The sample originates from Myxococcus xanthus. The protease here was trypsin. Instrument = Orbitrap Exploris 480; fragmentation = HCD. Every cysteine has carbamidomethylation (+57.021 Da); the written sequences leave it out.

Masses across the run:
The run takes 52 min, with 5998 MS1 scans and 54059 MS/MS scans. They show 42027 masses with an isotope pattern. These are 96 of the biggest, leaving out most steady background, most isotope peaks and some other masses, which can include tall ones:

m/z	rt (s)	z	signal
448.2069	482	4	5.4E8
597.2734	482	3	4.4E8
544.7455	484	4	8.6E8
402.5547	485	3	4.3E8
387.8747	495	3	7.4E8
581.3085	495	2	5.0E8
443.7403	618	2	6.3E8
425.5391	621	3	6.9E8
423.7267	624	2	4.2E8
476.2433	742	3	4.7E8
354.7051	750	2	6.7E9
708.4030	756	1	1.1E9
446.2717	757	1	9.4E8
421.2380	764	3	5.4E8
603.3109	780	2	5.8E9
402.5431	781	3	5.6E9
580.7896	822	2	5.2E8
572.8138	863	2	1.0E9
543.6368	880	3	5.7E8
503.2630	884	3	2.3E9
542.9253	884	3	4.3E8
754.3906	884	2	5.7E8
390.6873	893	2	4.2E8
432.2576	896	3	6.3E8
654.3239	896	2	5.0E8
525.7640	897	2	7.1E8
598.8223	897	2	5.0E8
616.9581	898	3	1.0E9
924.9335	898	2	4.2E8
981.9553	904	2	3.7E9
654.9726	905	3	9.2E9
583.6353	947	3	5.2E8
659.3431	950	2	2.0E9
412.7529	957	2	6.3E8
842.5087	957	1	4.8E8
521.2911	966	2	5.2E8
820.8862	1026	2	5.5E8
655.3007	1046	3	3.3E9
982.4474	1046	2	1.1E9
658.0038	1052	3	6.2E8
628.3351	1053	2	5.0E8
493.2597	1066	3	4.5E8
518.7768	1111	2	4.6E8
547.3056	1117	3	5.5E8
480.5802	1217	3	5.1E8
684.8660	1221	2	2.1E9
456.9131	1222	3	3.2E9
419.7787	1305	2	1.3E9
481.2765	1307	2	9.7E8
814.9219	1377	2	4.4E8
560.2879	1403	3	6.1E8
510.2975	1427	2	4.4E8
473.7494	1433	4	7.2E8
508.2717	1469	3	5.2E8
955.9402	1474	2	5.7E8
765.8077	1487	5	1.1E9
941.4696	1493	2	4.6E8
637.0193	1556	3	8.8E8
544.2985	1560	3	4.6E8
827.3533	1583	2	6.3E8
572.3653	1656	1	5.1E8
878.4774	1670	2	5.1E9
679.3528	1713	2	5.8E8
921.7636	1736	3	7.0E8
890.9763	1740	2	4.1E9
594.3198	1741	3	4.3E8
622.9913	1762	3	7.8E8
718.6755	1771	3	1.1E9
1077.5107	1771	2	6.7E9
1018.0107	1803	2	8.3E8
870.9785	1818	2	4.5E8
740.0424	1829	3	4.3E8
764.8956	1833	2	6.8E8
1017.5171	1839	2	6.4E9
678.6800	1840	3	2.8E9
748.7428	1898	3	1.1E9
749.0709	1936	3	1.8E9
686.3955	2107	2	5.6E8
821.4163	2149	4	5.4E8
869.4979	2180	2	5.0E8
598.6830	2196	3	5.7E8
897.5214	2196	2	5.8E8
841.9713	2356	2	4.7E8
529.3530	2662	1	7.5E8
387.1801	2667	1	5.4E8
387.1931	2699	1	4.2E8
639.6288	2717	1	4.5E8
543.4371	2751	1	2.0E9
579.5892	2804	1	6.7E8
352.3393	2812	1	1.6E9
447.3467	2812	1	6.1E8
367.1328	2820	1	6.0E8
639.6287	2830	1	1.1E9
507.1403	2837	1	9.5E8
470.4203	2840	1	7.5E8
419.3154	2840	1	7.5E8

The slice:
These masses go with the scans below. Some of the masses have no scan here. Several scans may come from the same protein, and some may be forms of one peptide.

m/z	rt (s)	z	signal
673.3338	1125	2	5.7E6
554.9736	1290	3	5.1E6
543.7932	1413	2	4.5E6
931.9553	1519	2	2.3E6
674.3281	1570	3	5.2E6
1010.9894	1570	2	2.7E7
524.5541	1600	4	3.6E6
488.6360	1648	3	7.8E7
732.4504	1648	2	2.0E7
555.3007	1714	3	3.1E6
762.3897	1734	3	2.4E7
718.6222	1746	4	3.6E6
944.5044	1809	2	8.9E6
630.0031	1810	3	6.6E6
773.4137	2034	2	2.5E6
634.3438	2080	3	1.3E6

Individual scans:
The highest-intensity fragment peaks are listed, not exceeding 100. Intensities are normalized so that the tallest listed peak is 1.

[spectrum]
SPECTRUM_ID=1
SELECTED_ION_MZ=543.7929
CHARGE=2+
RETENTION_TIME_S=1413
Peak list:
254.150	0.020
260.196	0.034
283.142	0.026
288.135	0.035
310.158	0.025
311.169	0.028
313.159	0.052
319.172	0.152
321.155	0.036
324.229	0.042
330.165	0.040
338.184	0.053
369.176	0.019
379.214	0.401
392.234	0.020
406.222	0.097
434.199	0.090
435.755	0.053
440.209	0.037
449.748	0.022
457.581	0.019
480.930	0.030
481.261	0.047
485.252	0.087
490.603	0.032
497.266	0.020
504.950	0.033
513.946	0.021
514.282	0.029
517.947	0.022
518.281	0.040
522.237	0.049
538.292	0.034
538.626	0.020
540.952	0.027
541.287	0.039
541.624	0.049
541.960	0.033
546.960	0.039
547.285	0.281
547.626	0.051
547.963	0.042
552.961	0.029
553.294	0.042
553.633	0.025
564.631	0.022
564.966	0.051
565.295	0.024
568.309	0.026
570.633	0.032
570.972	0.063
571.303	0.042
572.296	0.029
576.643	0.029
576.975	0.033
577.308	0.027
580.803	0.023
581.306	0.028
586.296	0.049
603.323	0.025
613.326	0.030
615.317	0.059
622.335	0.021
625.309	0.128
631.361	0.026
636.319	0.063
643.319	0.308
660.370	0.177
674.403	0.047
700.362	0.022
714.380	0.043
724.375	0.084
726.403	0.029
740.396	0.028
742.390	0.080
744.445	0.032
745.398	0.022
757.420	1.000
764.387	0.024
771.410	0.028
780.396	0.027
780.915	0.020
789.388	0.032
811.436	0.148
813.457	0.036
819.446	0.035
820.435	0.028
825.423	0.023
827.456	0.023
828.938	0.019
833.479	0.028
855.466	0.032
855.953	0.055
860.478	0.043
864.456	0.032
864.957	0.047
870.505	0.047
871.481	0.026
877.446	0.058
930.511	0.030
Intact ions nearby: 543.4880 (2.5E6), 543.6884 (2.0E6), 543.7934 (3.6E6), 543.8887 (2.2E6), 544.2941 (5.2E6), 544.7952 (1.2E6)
Peak annotations: 319.172 y3+, 434.199 y4+, 547.285 y5+, 660.370 y6+, 757.420 y7+, 379.214 y7++, 870.505 y8+, 435.755 y8++, 330.165 b3+, 740.396 y7-NH3+, 324.229 int(IPL)
Best hit: TDIPLLDSGR (confidence 99%)
Protein: Histidine phosphatase (BHS09_30370, A0AAE6G4S1)

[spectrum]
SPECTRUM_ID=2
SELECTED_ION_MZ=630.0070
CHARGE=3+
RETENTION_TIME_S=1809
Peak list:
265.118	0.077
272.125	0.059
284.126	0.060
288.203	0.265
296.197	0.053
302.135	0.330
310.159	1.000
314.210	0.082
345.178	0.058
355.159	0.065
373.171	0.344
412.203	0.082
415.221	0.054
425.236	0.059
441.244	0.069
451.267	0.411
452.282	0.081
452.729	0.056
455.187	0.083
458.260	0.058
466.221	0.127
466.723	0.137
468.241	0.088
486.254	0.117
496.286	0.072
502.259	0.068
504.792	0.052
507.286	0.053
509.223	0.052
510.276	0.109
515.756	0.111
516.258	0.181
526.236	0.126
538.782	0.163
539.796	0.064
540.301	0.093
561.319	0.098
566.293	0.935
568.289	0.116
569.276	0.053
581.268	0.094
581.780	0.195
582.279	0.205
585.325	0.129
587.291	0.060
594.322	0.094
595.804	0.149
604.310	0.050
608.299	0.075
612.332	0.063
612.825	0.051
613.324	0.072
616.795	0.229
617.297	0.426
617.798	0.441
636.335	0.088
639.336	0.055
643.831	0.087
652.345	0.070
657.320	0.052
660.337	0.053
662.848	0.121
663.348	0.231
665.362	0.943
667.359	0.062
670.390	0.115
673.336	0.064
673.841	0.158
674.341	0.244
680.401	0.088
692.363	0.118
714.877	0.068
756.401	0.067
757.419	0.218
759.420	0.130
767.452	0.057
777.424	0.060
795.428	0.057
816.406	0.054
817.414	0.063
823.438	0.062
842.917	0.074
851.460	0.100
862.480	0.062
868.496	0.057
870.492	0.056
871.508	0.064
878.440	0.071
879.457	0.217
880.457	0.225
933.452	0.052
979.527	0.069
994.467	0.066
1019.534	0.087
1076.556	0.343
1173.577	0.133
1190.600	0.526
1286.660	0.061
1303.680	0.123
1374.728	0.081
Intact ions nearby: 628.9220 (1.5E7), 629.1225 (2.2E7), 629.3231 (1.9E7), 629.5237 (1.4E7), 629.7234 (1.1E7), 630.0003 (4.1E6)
Peak annotations: 288.203 y2+, 451.267 y3+, 566.293 y4+, 665.362 y5+, 1019.534 y6+, 510.276 y6++, 1076.556 y7+, 538.782 y7++, 1190.600 y8+, 595.804 y8++, 1303.680 y9+, 652.345 y9++, 1374.728 y10+, 314.210 b3+, 585.325 b6+, 612.332 b10++, 1173.577 y8-NH3+, 587.291 y8-NH3++, 1286.660 y9-NH3+, 643.831 y9-NH3++, 296.197 b3-H2O+, 425.236 b4-H2O+, 680.401 b7-H2O+, 795.428 b8-NH3+, 851.460 b9-H2O+, 272.125 int(EAA), 284.126 int(TEA-H2O), 302.135 int(TEA), 373.171 int(TEAA), 415.221 int(LTEA), 569.276 int(K[+226.0776]VD)
Best hit: VLTEAAINGK[+226.0776]VDYLR (confidence 90%)
Protein: DNA-directed RNA polymerase subunit beta' (rpoC, Q1D7U2)

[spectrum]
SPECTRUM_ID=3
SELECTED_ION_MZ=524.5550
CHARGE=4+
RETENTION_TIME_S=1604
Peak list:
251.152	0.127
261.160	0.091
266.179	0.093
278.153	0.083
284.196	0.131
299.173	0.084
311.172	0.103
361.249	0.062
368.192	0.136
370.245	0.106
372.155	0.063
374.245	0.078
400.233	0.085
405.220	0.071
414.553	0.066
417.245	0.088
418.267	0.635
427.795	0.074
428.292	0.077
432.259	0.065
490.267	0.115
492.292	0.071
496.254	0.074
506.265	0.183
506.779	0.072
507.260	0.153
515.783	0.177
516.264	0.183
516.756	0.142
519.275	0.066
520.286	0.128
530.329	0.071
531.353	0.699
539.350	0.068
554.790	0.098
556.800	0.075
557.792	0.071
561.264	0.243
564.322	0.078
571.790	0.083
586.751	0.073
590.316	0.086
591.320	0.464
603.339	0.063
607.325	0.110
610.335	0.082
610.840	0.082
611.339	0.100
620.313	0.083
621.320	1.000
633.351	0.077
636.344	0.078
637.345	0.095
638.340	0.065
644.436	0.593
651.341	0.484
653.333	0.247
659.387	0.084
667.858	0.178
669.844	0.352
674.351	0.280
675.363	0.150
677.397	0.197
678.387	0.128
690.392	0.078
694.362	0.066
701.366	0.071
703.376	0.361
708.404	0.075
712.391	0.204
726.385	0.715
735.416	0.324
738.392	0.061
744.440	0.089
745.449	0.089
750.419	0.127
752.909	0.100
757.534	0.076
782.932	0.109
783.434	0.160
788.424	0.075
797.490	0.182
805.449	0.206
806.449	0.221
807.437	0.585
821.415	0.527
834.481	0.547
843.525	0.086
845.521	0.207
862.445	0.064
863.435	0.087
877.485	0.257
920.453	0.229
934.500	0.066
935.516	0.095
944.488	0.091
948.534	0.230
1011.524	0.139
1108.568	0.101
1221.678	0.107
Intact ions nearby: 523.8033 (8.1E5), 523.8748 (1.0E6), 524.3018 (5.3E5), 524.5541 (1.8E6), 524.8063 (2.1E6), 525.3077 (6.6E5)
Peak annotations: 361.249 y3+, 418.267 y4+, 531.353 y5+, 266.179 y5++, 644.436 y6+, 427.795 y8++, 556.800 b11++, 621.320 b12++, 414.553 b12+++, 669.844 b13++, 726.385 b14++, 782.932 b15++, 519.275 b10-H2O++, 284.196 int(LLG), 783.434 b15++ M+1
Best hit: VMSEGKRPAVGEPLLLGITK (confidence 90%)
Protein: DNA-directed RNA polymerase subunit beta' (rpoC, Q1D7U2)

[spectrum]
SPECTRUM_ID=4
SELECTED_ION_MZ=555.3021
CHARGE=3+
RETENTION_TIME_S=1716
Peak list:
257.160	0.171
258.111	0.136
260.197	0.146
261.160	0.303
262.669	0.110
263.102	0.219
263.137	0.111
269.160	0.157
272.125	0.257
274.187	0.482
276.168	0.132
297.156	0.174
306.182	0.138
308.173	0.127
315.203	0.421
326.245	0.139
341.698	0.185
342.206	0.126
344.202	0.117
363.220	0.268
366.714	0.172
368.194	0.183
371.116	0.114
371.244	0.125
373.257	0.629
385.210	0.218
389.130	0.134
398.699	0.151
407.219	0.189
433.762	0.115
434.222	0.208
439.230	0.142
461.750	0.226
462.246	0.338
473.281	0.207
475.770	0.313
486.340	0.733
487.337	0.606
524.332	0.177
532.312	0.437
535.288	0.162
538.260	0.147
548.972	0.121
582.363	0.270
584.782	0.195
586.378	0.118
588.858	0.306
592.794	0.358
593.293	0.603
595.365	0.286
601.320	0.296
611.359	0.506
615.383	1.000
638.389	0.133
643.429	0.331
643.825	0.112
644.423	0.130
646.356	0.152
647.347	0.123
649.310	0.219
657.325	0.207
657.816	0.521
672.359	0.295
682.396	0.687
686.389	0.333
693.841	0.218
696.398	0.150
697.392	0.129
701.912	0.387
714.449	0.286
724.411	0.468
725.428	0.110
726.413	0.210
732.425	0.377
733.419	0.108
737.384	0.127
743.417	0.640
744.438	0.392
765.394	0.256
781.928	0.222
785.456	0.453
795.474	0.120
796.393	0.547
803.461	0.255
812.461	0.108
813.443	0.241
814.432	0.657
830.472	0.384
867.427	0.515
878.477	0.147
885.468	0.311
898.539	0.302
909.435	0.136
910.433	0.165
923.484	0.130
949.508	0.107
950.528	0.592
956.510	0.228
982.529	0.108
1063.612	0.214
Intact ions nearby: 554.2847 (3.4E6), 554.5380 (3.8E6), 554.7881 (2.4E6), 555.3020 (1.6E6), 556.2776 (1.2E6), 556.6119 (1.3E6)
Peak annotations: 595.365 y5+, 732.425 y6+, 366.714 y6++, 803.461 y7+, 950.528 y8+, 475.770 y8++, 1063.612 y9+, 532.312 y9++, 588.858 y10++, 638.389 y11++, 724.411 y13++, 781.928 y14++, 389.130 b4+, 261.160 y4-NH3++, 371.116 b4-H2O+
Best hit: TDGDVLIFAHGHLLR (confidence 99%)
Protein: Histidine phosphatase (BHS09_30370, A0AAE6G4S1)
Likely interfering peptide: KFPHLNANFDEASQELVVR [z=4] - 274.187 y2+, 276.168 b2+, 373.257 y3+, 486.340 y4+, 615.383 y5+, 830.472 y7+

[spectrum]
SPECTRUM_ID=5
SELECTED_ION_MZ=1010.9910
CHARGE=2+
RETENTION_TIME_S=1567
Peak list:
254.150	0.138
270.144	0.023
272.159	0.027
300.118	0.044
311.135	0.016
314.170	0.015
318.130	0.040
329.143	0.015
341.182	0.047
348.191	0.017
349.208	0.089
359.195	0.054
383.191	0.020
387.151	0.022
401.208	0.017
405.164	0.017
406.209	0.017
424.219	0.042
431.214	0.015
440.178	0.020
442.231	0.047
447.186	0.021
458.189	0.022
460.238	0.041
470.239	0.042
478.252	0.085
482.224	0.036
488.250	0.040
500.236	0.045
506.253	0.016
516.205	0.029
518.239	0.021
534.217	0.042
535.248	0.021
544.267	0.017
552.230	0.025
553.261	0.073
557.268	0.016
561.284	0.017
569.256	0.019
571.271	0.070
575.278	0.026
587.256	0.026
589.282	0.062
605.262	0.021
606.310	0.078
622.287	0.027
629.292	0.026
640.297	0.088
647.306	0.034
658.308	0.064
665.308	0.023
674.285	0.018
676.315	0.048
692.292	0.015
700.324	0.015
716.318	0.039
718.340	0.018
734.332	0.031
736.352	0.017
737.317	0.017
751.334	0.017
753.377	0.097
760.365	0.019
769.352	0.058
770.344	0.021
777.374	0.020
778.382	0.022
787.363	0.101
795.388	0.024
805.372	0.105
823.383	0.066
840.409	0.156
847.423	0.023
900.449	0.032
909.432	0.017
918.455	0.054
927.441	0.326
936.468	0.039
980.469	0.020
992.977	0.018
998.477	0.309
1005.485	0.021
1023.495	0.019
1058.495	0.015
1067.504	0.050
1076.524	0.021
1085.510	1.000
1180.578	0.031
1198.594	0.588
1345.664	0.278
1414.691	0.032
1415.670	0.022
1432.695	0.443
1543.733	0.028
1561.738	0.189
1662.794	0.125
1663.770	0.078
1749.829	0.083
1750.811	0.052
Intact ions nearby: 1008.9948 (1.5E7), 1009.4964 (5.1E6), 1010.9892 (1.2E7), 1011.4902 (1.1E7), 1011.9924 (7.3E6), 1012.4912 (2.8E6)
Peak annotations: 349.208 y3+, 478.252 y4+, 606.310 y5+, 753.377 y6+, 840.409 y7+, 927.441 y8+, 998.477 y9+, 1085.510 y10+, 1198.594 y11+, 1345.664 y12+, 1432.695 y13+, 1561.738 y14+, 1662.794 y15+, 1749.829 y16+, 272.159 b3+, 359.195 b4+, 460.238 b5+, 589.282 b6+, 676.315 b7+, 823.383 b8+, 936.468 b9+, 1023.495 b10+, 1415.670 b14+, 1543.733 b15+, 736.352 y6-NH3+, 909.432 y8-H2O+, 980.469 y9-H2O+, 1067.504 y10-H2O+, 1180.578 y11-H2O+, 1414.691 y13-H2O+, 254.150 b3-H2O+, 341.182 b4-H2O+, 442.231 b5-H2O+, 571.271 b6-H2O+, 658.308 b7-H2O+, 805.372 b8-H2O+, 918.455 b9-H2O+, 1005.485 b10-H2O+, 1076.524 b11-H2O+, 561.284 a6+, 795.388 a8+, 300.118 int(STE-H2O), 318.130 int(STE), 348.191 int(SFI), 405.164 int(STES), 431.214 int(LSTE)
Best hit: ASLSTESFISASSFQETTK (confidence 99%)
Protein: DNA-directed RNA polymerase subunit beta' (rpoC, Q1D7U2)

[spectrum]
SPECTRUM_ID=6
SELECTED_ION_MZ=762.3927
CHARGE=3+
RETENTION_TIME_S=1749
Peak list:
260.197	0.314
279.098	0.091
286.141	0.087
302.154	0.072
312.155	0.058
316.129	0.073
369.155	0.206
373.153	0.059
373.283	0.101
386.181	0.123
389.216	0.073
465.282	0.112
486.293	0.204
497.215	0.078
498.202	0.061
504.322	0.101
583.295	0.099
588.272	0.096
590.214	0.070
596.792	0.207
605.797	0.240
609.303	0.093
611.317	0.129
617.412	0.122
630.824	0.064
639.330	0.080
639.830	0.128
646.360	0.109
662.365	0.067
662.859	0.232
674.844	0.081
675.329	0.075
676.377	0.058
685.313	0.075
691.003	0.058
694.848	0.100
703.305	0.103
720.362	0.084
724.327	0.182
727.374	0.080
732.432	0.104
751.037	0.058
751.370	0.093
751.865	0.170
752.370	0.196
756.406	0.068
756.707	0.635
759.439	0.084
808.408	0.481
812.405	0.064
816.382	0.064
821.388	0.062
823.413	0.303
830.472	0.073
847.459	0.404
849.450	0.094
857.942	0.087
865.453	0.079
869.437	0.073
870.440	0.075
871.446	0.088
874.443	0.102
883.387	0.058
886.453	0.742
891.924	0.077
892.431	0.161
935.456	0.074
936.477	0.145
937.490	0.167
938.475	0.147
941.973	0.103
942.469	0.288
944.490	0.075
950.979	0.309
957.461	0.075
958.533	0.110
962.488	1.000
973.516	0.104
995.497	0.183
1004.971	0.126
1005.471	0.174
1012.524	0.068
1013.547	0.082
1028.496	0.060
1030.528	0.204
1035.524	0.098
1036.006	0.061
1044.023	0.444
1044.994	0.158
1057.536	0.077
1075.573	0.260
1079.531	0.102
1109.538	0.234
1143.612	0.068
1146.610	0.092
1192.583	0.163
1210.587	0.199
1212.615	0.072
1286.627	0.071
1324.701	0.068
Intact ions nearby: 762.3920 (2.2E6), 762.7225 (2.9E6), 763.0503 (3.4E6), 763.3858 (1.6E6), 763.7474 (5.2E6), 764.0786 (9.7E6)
Peak annotations: no ion series assigned
Best hit: no confident match

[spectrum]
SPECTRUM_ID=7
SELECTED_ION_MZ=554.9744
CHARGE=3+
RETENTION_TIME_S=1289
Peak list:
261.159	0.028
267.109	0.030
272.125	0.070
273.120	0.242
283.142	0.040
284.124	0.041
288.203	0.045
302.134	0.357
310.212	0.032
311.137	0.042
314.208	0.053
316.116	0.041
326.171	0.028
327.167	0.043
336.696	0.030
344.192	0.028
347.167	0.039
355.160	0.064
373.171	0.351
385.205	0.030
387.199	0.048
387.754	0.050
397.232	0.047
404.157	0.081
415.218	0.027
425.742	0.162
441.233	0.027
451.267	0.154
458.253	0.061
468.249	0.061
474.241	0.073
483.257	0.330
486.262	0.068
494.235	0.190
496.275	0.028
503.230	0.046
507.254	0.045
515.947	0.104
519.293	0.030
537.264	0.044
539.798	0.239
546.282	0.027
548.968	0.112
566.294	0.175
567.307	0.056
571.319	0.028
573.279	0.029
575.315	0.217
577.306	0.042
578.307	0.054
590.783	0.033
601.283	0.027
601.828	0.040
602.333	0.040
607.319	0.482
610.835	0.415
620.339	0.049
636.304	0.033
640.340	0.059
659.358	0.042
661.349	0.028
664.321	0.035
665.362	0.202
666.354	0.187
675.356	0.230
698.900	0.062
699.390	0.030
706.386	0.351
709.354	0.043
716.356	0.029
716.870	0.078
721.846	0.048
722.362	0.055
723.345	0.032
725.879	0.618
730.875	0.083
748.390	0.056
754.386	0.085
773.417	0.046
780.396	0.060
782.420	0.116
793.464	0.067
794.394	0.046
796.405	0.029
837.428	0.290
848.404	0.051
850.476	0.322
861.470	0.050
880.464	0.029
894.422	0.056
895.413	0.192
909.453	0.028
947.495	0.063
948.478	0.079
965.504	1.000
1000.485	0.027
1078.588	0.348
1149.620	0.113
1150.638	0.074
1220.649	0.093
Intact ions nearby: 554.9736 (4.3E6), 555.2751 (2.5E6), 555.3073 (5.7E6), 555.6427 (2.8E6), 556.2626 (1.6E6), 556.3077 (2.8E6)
Relative to scan 2, the neutral mass is about 225.10 Da lighter. The peaks in common include scan 2's b3+, y2+, y3+, y4+ and y5+. Shifted by that mass, divided by the ion's charge: scan 2's y8+ to 965.504, y8++ to 483.257, y9+ to 1078.588, y9++ to 539.798, y10+ to 1149.620.
Peak annotations: 288.203 y2+, 451.267 y3+, 566.294 y4+, 665.362 y5+, 793.464 y6+, 397.232 y6++, 850.476 y7+, 425.742 y7++, 965.504 y8+, 483.257 y8++, 1078.588 y9+, 539.798 y9++, 1149.620 y10+, 575.315 y10++, 610.835 y11++, 675.356 y12++, 725.879 y13++, 782.420 y14++, 314.208 b3+, 947.495 y8-H2O+, 948.478 y8-NH3+, 601.828 y11-H2O++, 666.354 y12-H2O++, 716.870 y13-H2O++, 773.417 y14-H2O++, 496.275 b5-H2O+, 567.307 b6-H2O+, 796.405 b8-NH3+, 548.968 prec-H2O+++, 272.125 int(EAA), 284.124 int(TEA-H2O), 302.134 int(TEA), 373.171 int(TEAA), 385.205 int(EAAI), 415.218 int(LTEA), 602.333 y11-H2O++ M+1
Best hit: VLTEAAIN[+0.9840]GKVDYLR (confidence 99%)
Protein: DNA-directed RNA polymerase subunit beta' (rpoC, Q1D7U2)

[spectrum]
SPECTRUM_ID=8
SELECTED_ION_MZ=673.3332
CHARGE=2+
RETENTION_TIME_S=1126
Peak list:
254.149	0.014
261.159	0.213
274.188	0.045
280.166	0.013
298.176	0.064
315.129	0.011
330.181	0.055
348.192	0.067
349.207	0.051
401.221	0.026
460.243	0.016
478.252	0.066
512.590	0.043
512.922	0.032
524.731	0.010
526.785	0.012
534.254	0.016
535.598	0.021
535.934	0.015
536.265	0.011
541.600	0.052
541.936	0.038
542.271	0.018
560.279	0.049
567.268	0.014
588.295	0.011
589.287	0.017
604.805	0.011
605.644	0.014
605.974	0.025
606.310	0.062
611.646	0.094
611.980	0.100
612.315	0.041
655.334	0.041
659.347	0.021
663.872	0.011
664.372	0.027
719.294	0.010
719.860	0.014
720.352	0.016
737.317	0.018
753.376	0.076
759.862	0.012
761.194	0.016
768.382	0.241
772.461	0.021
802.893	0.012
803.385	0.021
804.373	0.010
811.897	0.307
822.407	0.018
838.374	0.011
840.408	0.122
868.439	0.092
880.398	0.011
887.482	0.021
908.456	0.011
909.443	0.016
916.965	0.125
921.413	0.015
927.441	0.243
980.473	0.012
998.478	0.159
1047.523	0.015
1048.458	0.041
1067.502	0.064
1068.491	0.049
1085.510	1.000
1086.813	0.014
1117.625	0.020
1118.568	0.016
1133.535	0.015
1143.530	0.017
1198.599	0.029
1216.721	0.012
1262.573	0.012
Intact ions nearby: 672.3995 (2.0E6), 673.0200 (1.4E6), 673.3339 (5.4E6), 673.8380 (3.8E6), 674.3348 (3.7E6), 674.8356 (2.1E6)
Relative to scan 5, the neutral mass is about 675.32 Da lighter. The peaks in common include scan 5's y4+, y5+, y6+, y7+, y8+, y9+, y10+ and y11+. Shifted by that mass: scan 5's b9+ to 261.159 (b2+ here).
Peak annotations: 349.207 y3+, 478.252 y4+, 606.310 y5+, 753.376 y6+, 840.408 y7+, 927.441 y8+, 998.478 y9+, 1085.510 y10+, 1198.599 y11+, 261.159 b2+, 348.192 b3+, 460.243 y4-H2O+, 588.295 y5-H2O+, 589.287 y5-NH3+, 822.407 y7-H2O+, 980.473 y9-H2O+, 1067.502 y10-H2O+, 1068.491 y10-NH3+, 534.254 y10-H2O++, 330.181 b3-H2O+, 401.221 b4-H2O+
Best hit: FISASSFQETTK (confidence 99%)
Protein: DNA-directed RNA polymerase subunit beta' (rpoC, Q1D7U2)

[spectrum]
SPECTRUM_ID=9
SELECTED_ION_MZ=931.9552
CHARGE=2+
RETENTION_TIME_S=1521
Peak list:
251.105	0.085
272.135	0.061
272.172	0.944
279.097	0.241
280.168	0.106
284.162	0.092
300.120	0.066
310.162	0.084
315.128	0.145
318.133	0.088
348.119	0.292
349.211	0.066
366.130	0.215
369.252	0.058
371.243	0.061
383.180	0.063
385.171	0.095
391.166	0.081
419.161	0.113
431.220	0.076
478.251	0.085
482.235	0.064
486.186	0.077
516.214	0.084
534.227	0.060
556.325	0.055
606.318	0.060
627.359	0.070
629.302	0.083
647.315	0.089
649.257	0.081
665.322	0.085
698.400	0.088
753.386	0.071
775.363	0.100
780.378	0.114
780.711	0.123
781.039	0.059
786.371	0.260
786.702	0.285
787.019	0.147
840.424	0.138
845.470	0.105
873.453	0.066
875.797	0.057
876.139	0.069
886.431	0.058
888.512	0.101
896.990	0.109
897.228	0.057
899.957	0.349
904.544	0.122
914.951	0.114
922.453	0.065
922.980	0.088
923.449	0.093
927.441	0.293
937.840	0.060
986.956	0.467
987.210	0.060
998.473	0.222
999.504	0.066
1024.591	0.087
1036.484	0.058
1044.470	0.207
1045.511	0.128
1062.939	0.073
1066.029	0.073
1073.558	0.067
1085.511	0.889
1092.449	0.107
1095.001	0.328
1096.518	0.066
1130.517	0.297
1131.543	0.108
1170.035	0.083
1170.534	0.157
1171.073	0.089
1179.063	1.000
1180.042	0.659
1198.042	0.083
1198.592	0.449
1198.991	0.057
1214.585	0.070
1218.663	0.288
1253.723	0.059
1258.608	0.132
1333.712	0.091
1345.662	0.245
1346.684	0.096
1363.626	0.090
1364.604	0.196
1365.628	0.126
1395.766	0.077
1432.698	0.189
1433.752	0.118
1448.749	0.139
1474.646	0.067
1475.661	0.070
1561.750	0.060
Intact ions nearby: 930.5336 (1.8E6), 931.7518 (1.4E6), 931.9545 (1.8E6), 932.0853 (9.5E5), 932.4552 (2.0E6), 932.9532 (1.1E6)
Relative to scan 5, the neutral mass is about 158.07 Da lighter. The peaks in common include that scan's y7+, y8+, y9+, y10+, y11+, y12+, y13+ and y14+. Moved by the same mass: scan 5's b6+ to 431.220 (b4+ here), b8+ to 665.322 (b6+ here).
Peak annotations: 349.211 y3+, 478.251 y4+, 606.318 y5+, 753.386 y6+, 840.424 y7+, 927.441 y8+, 998.473 y9+, 1085.511 y10+, 1198.592 y11+, 1345.662 y12+, 1432.698 y13+, 1561.750 y14+, 431.220 b4+, 665.322 b6+, 284.162 b3-H2O+, 647.315 b6-H2O+, 923.449 prec-NH3++, 300.120 int(STE-H2O), 318.133 int(STE)
Best hit: LSTESFISASSFQETTK (confidence 99%)
Protein: DNA-directed RNA polymerase subunit beta' (rpoC, Q1D7U2)

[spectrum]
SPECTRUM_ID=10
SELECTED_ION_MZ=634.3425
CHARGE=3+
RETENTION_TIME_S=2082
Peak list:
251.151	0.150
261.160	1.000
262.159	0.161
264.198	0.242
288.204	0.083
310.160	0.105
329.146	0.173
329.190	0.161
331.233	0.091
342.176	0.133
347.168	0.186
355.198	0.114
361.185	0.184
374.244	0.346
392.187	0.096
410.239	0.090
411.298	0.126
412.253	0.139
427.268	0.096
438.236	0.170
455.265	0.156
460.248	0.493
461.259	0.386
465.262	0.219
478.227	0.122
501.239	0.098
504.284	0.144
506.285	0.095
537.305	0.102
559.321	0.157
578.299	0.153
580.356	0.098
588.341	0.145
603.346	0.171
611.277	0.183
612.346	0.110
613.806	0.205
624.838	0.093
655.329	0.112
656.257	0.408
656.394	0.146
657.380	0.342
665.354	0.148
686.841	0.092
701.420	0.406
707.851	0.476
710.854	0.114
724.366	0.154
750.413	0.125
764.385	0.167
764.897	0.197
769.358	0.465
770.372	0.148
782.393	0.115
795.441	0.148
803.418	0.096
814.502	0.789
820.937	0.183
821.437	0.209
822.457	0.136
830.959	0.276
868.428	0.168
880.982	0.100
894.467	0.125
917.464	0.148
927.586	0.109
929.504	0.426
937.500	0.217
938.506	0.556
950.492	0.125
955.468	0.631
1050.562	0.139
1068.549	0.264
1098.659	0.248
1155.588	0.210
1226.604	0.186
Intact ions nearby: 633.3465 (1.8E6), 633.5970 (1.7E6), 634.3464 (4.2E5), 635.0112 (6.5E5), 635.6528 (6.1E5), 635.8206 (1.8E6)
Peak annotations: 347.168 y3+, 769.358 y7+, 868.428 y8+, 955.468 y9+, 478.227 y9++, 1068.549 y10+, 1155.588 y11+, 578.299 y11++, 1226.604 y12+, 613.806 y12++, 707.851 y14++, 764.385 y15++, 820.937 y16++, 894.467 y17++, 261.160 b2+, 374.244 b3+, 655.329 y13-H2O++, 821.437 y16++ M+1
Best hit: LFLLSTASISVLGHDGDR (confidence 99%)
Protein: Histidine phosphatase (BHS09_30370, A0AAE6G4S1)
Likely interfering peptide: GLGNILLEQALK [z=2] - 331.233 y3+, 342.176 b4+, 455.265 b5+, 701.420 y6+, 814.502 y7+, 927.586 y8+, 1098.659 y10+

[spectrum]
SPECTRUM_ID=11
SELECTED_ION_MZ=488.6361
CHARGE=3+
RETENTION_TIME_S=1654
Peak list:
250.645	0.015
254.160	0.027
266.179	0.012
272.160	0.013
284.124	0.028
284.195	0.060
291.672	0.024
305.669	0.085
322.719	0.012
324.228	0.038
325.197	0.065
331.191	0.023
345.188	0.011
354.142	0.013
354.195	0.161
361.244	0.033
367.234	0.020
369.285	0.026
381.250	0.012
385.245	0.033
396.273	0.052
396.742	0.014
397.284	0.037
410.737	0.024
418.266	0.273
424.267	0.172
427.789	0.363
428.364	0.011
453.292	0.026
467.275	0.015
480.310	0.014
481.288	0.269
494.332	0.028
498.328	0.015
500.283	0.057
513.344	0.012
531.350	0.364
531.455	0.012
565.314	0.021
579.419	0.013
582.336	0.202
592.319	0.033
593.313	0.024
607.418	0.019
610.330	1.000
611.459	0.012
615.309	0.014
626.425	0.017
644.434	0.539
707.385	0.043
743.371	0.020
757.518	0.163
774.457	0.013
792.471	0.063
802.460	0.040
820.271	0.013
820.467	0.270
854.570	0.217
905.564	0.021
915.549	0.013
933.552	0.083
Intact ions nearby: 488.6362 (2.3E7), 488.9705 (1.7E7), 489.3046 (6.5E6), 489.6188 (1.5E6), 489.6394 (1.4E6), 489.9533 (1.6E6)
Against scan 3, this peptide measures about 631.30 Da lighter. The peaks in common include that scan's y3+, y4+, y5+, y5++, y6+ and y8++. Moved by the same mass, divided by the ion's charge: scan 3's b12++ to 305.669 (b6++ here), b13++ to 354.195 (b7++ here), b14++ to 410.737 (b8++ here), b15++ to 467.275 (b9++ here).
Peak annotations: 361.244 y3+, 418.266 y4+, 531.350 y5+, 266.179 y5++, 644.434 y6+, 322.719 y6++, 757.518 y7+, 854.570 y8+, 427.789 y8++, 254.160 b2+, 325.197 b3+, 424.267 b4+, 481.288 b5+, 610.330 b6+, 305.669 b6++, 707.385 b7+, 354.195 b7++, 820.467 b8+, 410.737 b8++, 933.552 b9+, 467.275 b9++, 513.344 y5-H2O+, 626.425 y6-H2O+, 592.319 b6-H2O+, 345.188 b7-H2O++, 802.460 b8-H2O+, 915.549 b9-H2O+, 396.273 a4+, 453.292 a5+, 582.336 a6+, 792.471 a8+, 272.160 int(GIT), 284.124 int(GEP), 284.195 int(LLG), 324.228 int(PLL), 385.245 int(LGIT), 397.284 int(LLLG), 494.332 int(PLLLG), 607.418 int(PLLLGI)
Best hit: RPAVGEPLLLGITK (confidence 99%)
Protein: DNA-directed RNA polymerase subunit beta' (rpoC, Q1D7U2)

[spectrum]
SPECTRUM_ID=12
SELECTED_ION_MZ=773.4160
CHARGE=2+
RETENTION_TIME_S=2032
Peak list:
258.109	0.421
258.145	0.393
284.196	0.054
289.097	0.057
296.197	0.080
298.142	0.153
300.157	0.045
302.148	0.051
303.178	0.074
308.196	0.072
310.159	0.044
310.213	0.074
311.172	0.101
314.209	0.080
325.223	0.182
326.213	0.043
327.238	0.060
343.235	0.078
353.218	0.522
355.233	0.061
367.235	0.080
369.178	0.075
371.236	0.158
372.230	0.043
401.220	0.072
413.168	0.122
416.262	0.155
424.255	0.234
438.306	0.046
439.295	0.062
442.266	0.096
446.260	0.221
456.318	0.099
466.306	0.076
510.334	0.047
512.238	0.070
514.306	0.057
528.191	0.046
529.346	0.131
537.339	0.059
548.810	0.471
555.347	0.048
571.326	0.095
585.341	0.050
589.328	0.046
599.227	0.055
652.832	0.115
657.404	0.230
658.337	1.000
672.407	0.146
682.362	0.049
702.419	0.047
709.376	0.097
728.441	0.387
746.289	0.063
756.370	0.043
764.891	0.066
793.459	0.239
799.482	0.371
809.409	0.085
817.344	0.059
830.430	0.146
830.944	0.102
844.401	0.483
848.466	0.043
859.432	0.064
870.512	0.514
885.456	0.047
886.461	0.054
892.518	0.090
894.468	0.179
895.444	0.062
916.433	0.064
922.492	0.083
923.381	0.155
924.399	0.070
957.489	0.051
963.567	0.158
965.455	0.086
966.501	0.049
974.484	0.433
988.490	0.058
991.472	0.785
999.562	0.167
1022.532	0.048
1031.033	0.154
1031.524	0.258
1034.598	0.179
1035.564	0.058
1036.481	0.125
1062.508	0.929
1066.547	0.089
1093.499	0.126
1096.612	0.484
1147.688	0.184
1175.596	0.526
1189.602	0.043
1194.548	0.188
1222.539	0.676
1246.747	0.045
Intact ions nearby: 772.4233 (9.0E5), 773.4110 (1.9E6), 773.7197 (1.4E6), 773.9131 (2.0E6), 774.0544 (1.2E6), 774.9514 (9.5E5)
Peak annotations: 446.260 y4+, 658.337 y6+, 844.401 y8+, 991.472 y9+, 1062.508 y10+, 1175.596 y11+, 258.145 b3+, 371.236 b4+, 555.347 b6+, 702.419 b7+, 353.218 b4-H2O+, 466.306 b5-H2O+, 537.339 b6-H2O+, 343.235 a4+, 764.891 prec-NH3++, 296.197 int(LSI-H2O), 300.157 int(AEV), 314.209 int(LSI), 413.168 int(PDAE), 512.238 int(PDAEV)
Best hit: GLSILAFADPDAEVK (confidence 90%)
Protein: Cytochrome BD ubiquinol oxidase subunit I (BHS09_34655, A0AAE6G676)

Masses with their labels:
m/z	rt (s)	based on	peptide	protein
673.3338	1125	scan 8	FISASSFQETTK	rpoC
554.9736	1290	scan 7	VLTEAAIN[+0.9840]GKVDYLR	rpoC
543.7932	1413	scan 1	TDIPLLDSGR	Histidine phosphatase (A0AAE6G4S1)
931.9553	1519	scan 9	LSTESFISASSFQETTK	rpoC
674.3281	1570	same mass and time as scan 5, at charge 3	ASLSTESFISASSFQETTK	rpoC
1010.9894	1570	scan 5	ASLSTESFISASSFQETTK	rpoC
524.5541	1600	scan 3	VMSEGKRPAVGEPLLLGITK	rpoC
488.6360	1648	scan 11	RPAVGEPLLLGITK	rpoC
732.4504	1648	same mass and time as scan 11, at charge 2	RPAVGEPLLLGITK	rpoC
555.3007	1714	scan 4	TDGDVLIFAHGHLLR	Histidine phosphatase (A0AAE6G4S1)
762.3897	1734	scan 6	unknown	-
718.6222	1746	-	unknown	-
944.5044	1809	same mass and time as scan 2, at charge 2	VLTEAAINGK[+226.0776]VDYLR	rpoC
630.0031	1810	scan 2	VLTEAAINGK[+226.0776]VDYLR	rpoC
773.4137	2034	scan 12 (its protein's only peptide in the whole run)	GLSILAFADPDAEVK	Cytochrome BD ubiquinol oxidase subunit I (A0AAE6G676) (rests on one peptide)
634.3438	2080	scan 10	LFLLSTASISVLGHDGDR	Histidine phosphatase (A0AAE6G4S1)

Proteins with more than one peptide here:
- Scans 1, 4 and 10: 3 peptides of Histidine phosphatase (BHS09_30370, A0AAE6G4S1). These scans cover residues 28-37, 135-149 and 165-182 of its 198 residues.
- Scans 2, 3, 5, 7, 8, 9 and 11: 6 peptides of DNA-directed RNA polymerase subunit beta' (rpoC, Q1D7U2). These scans cover residues 1283-1336 of its 1403 residues.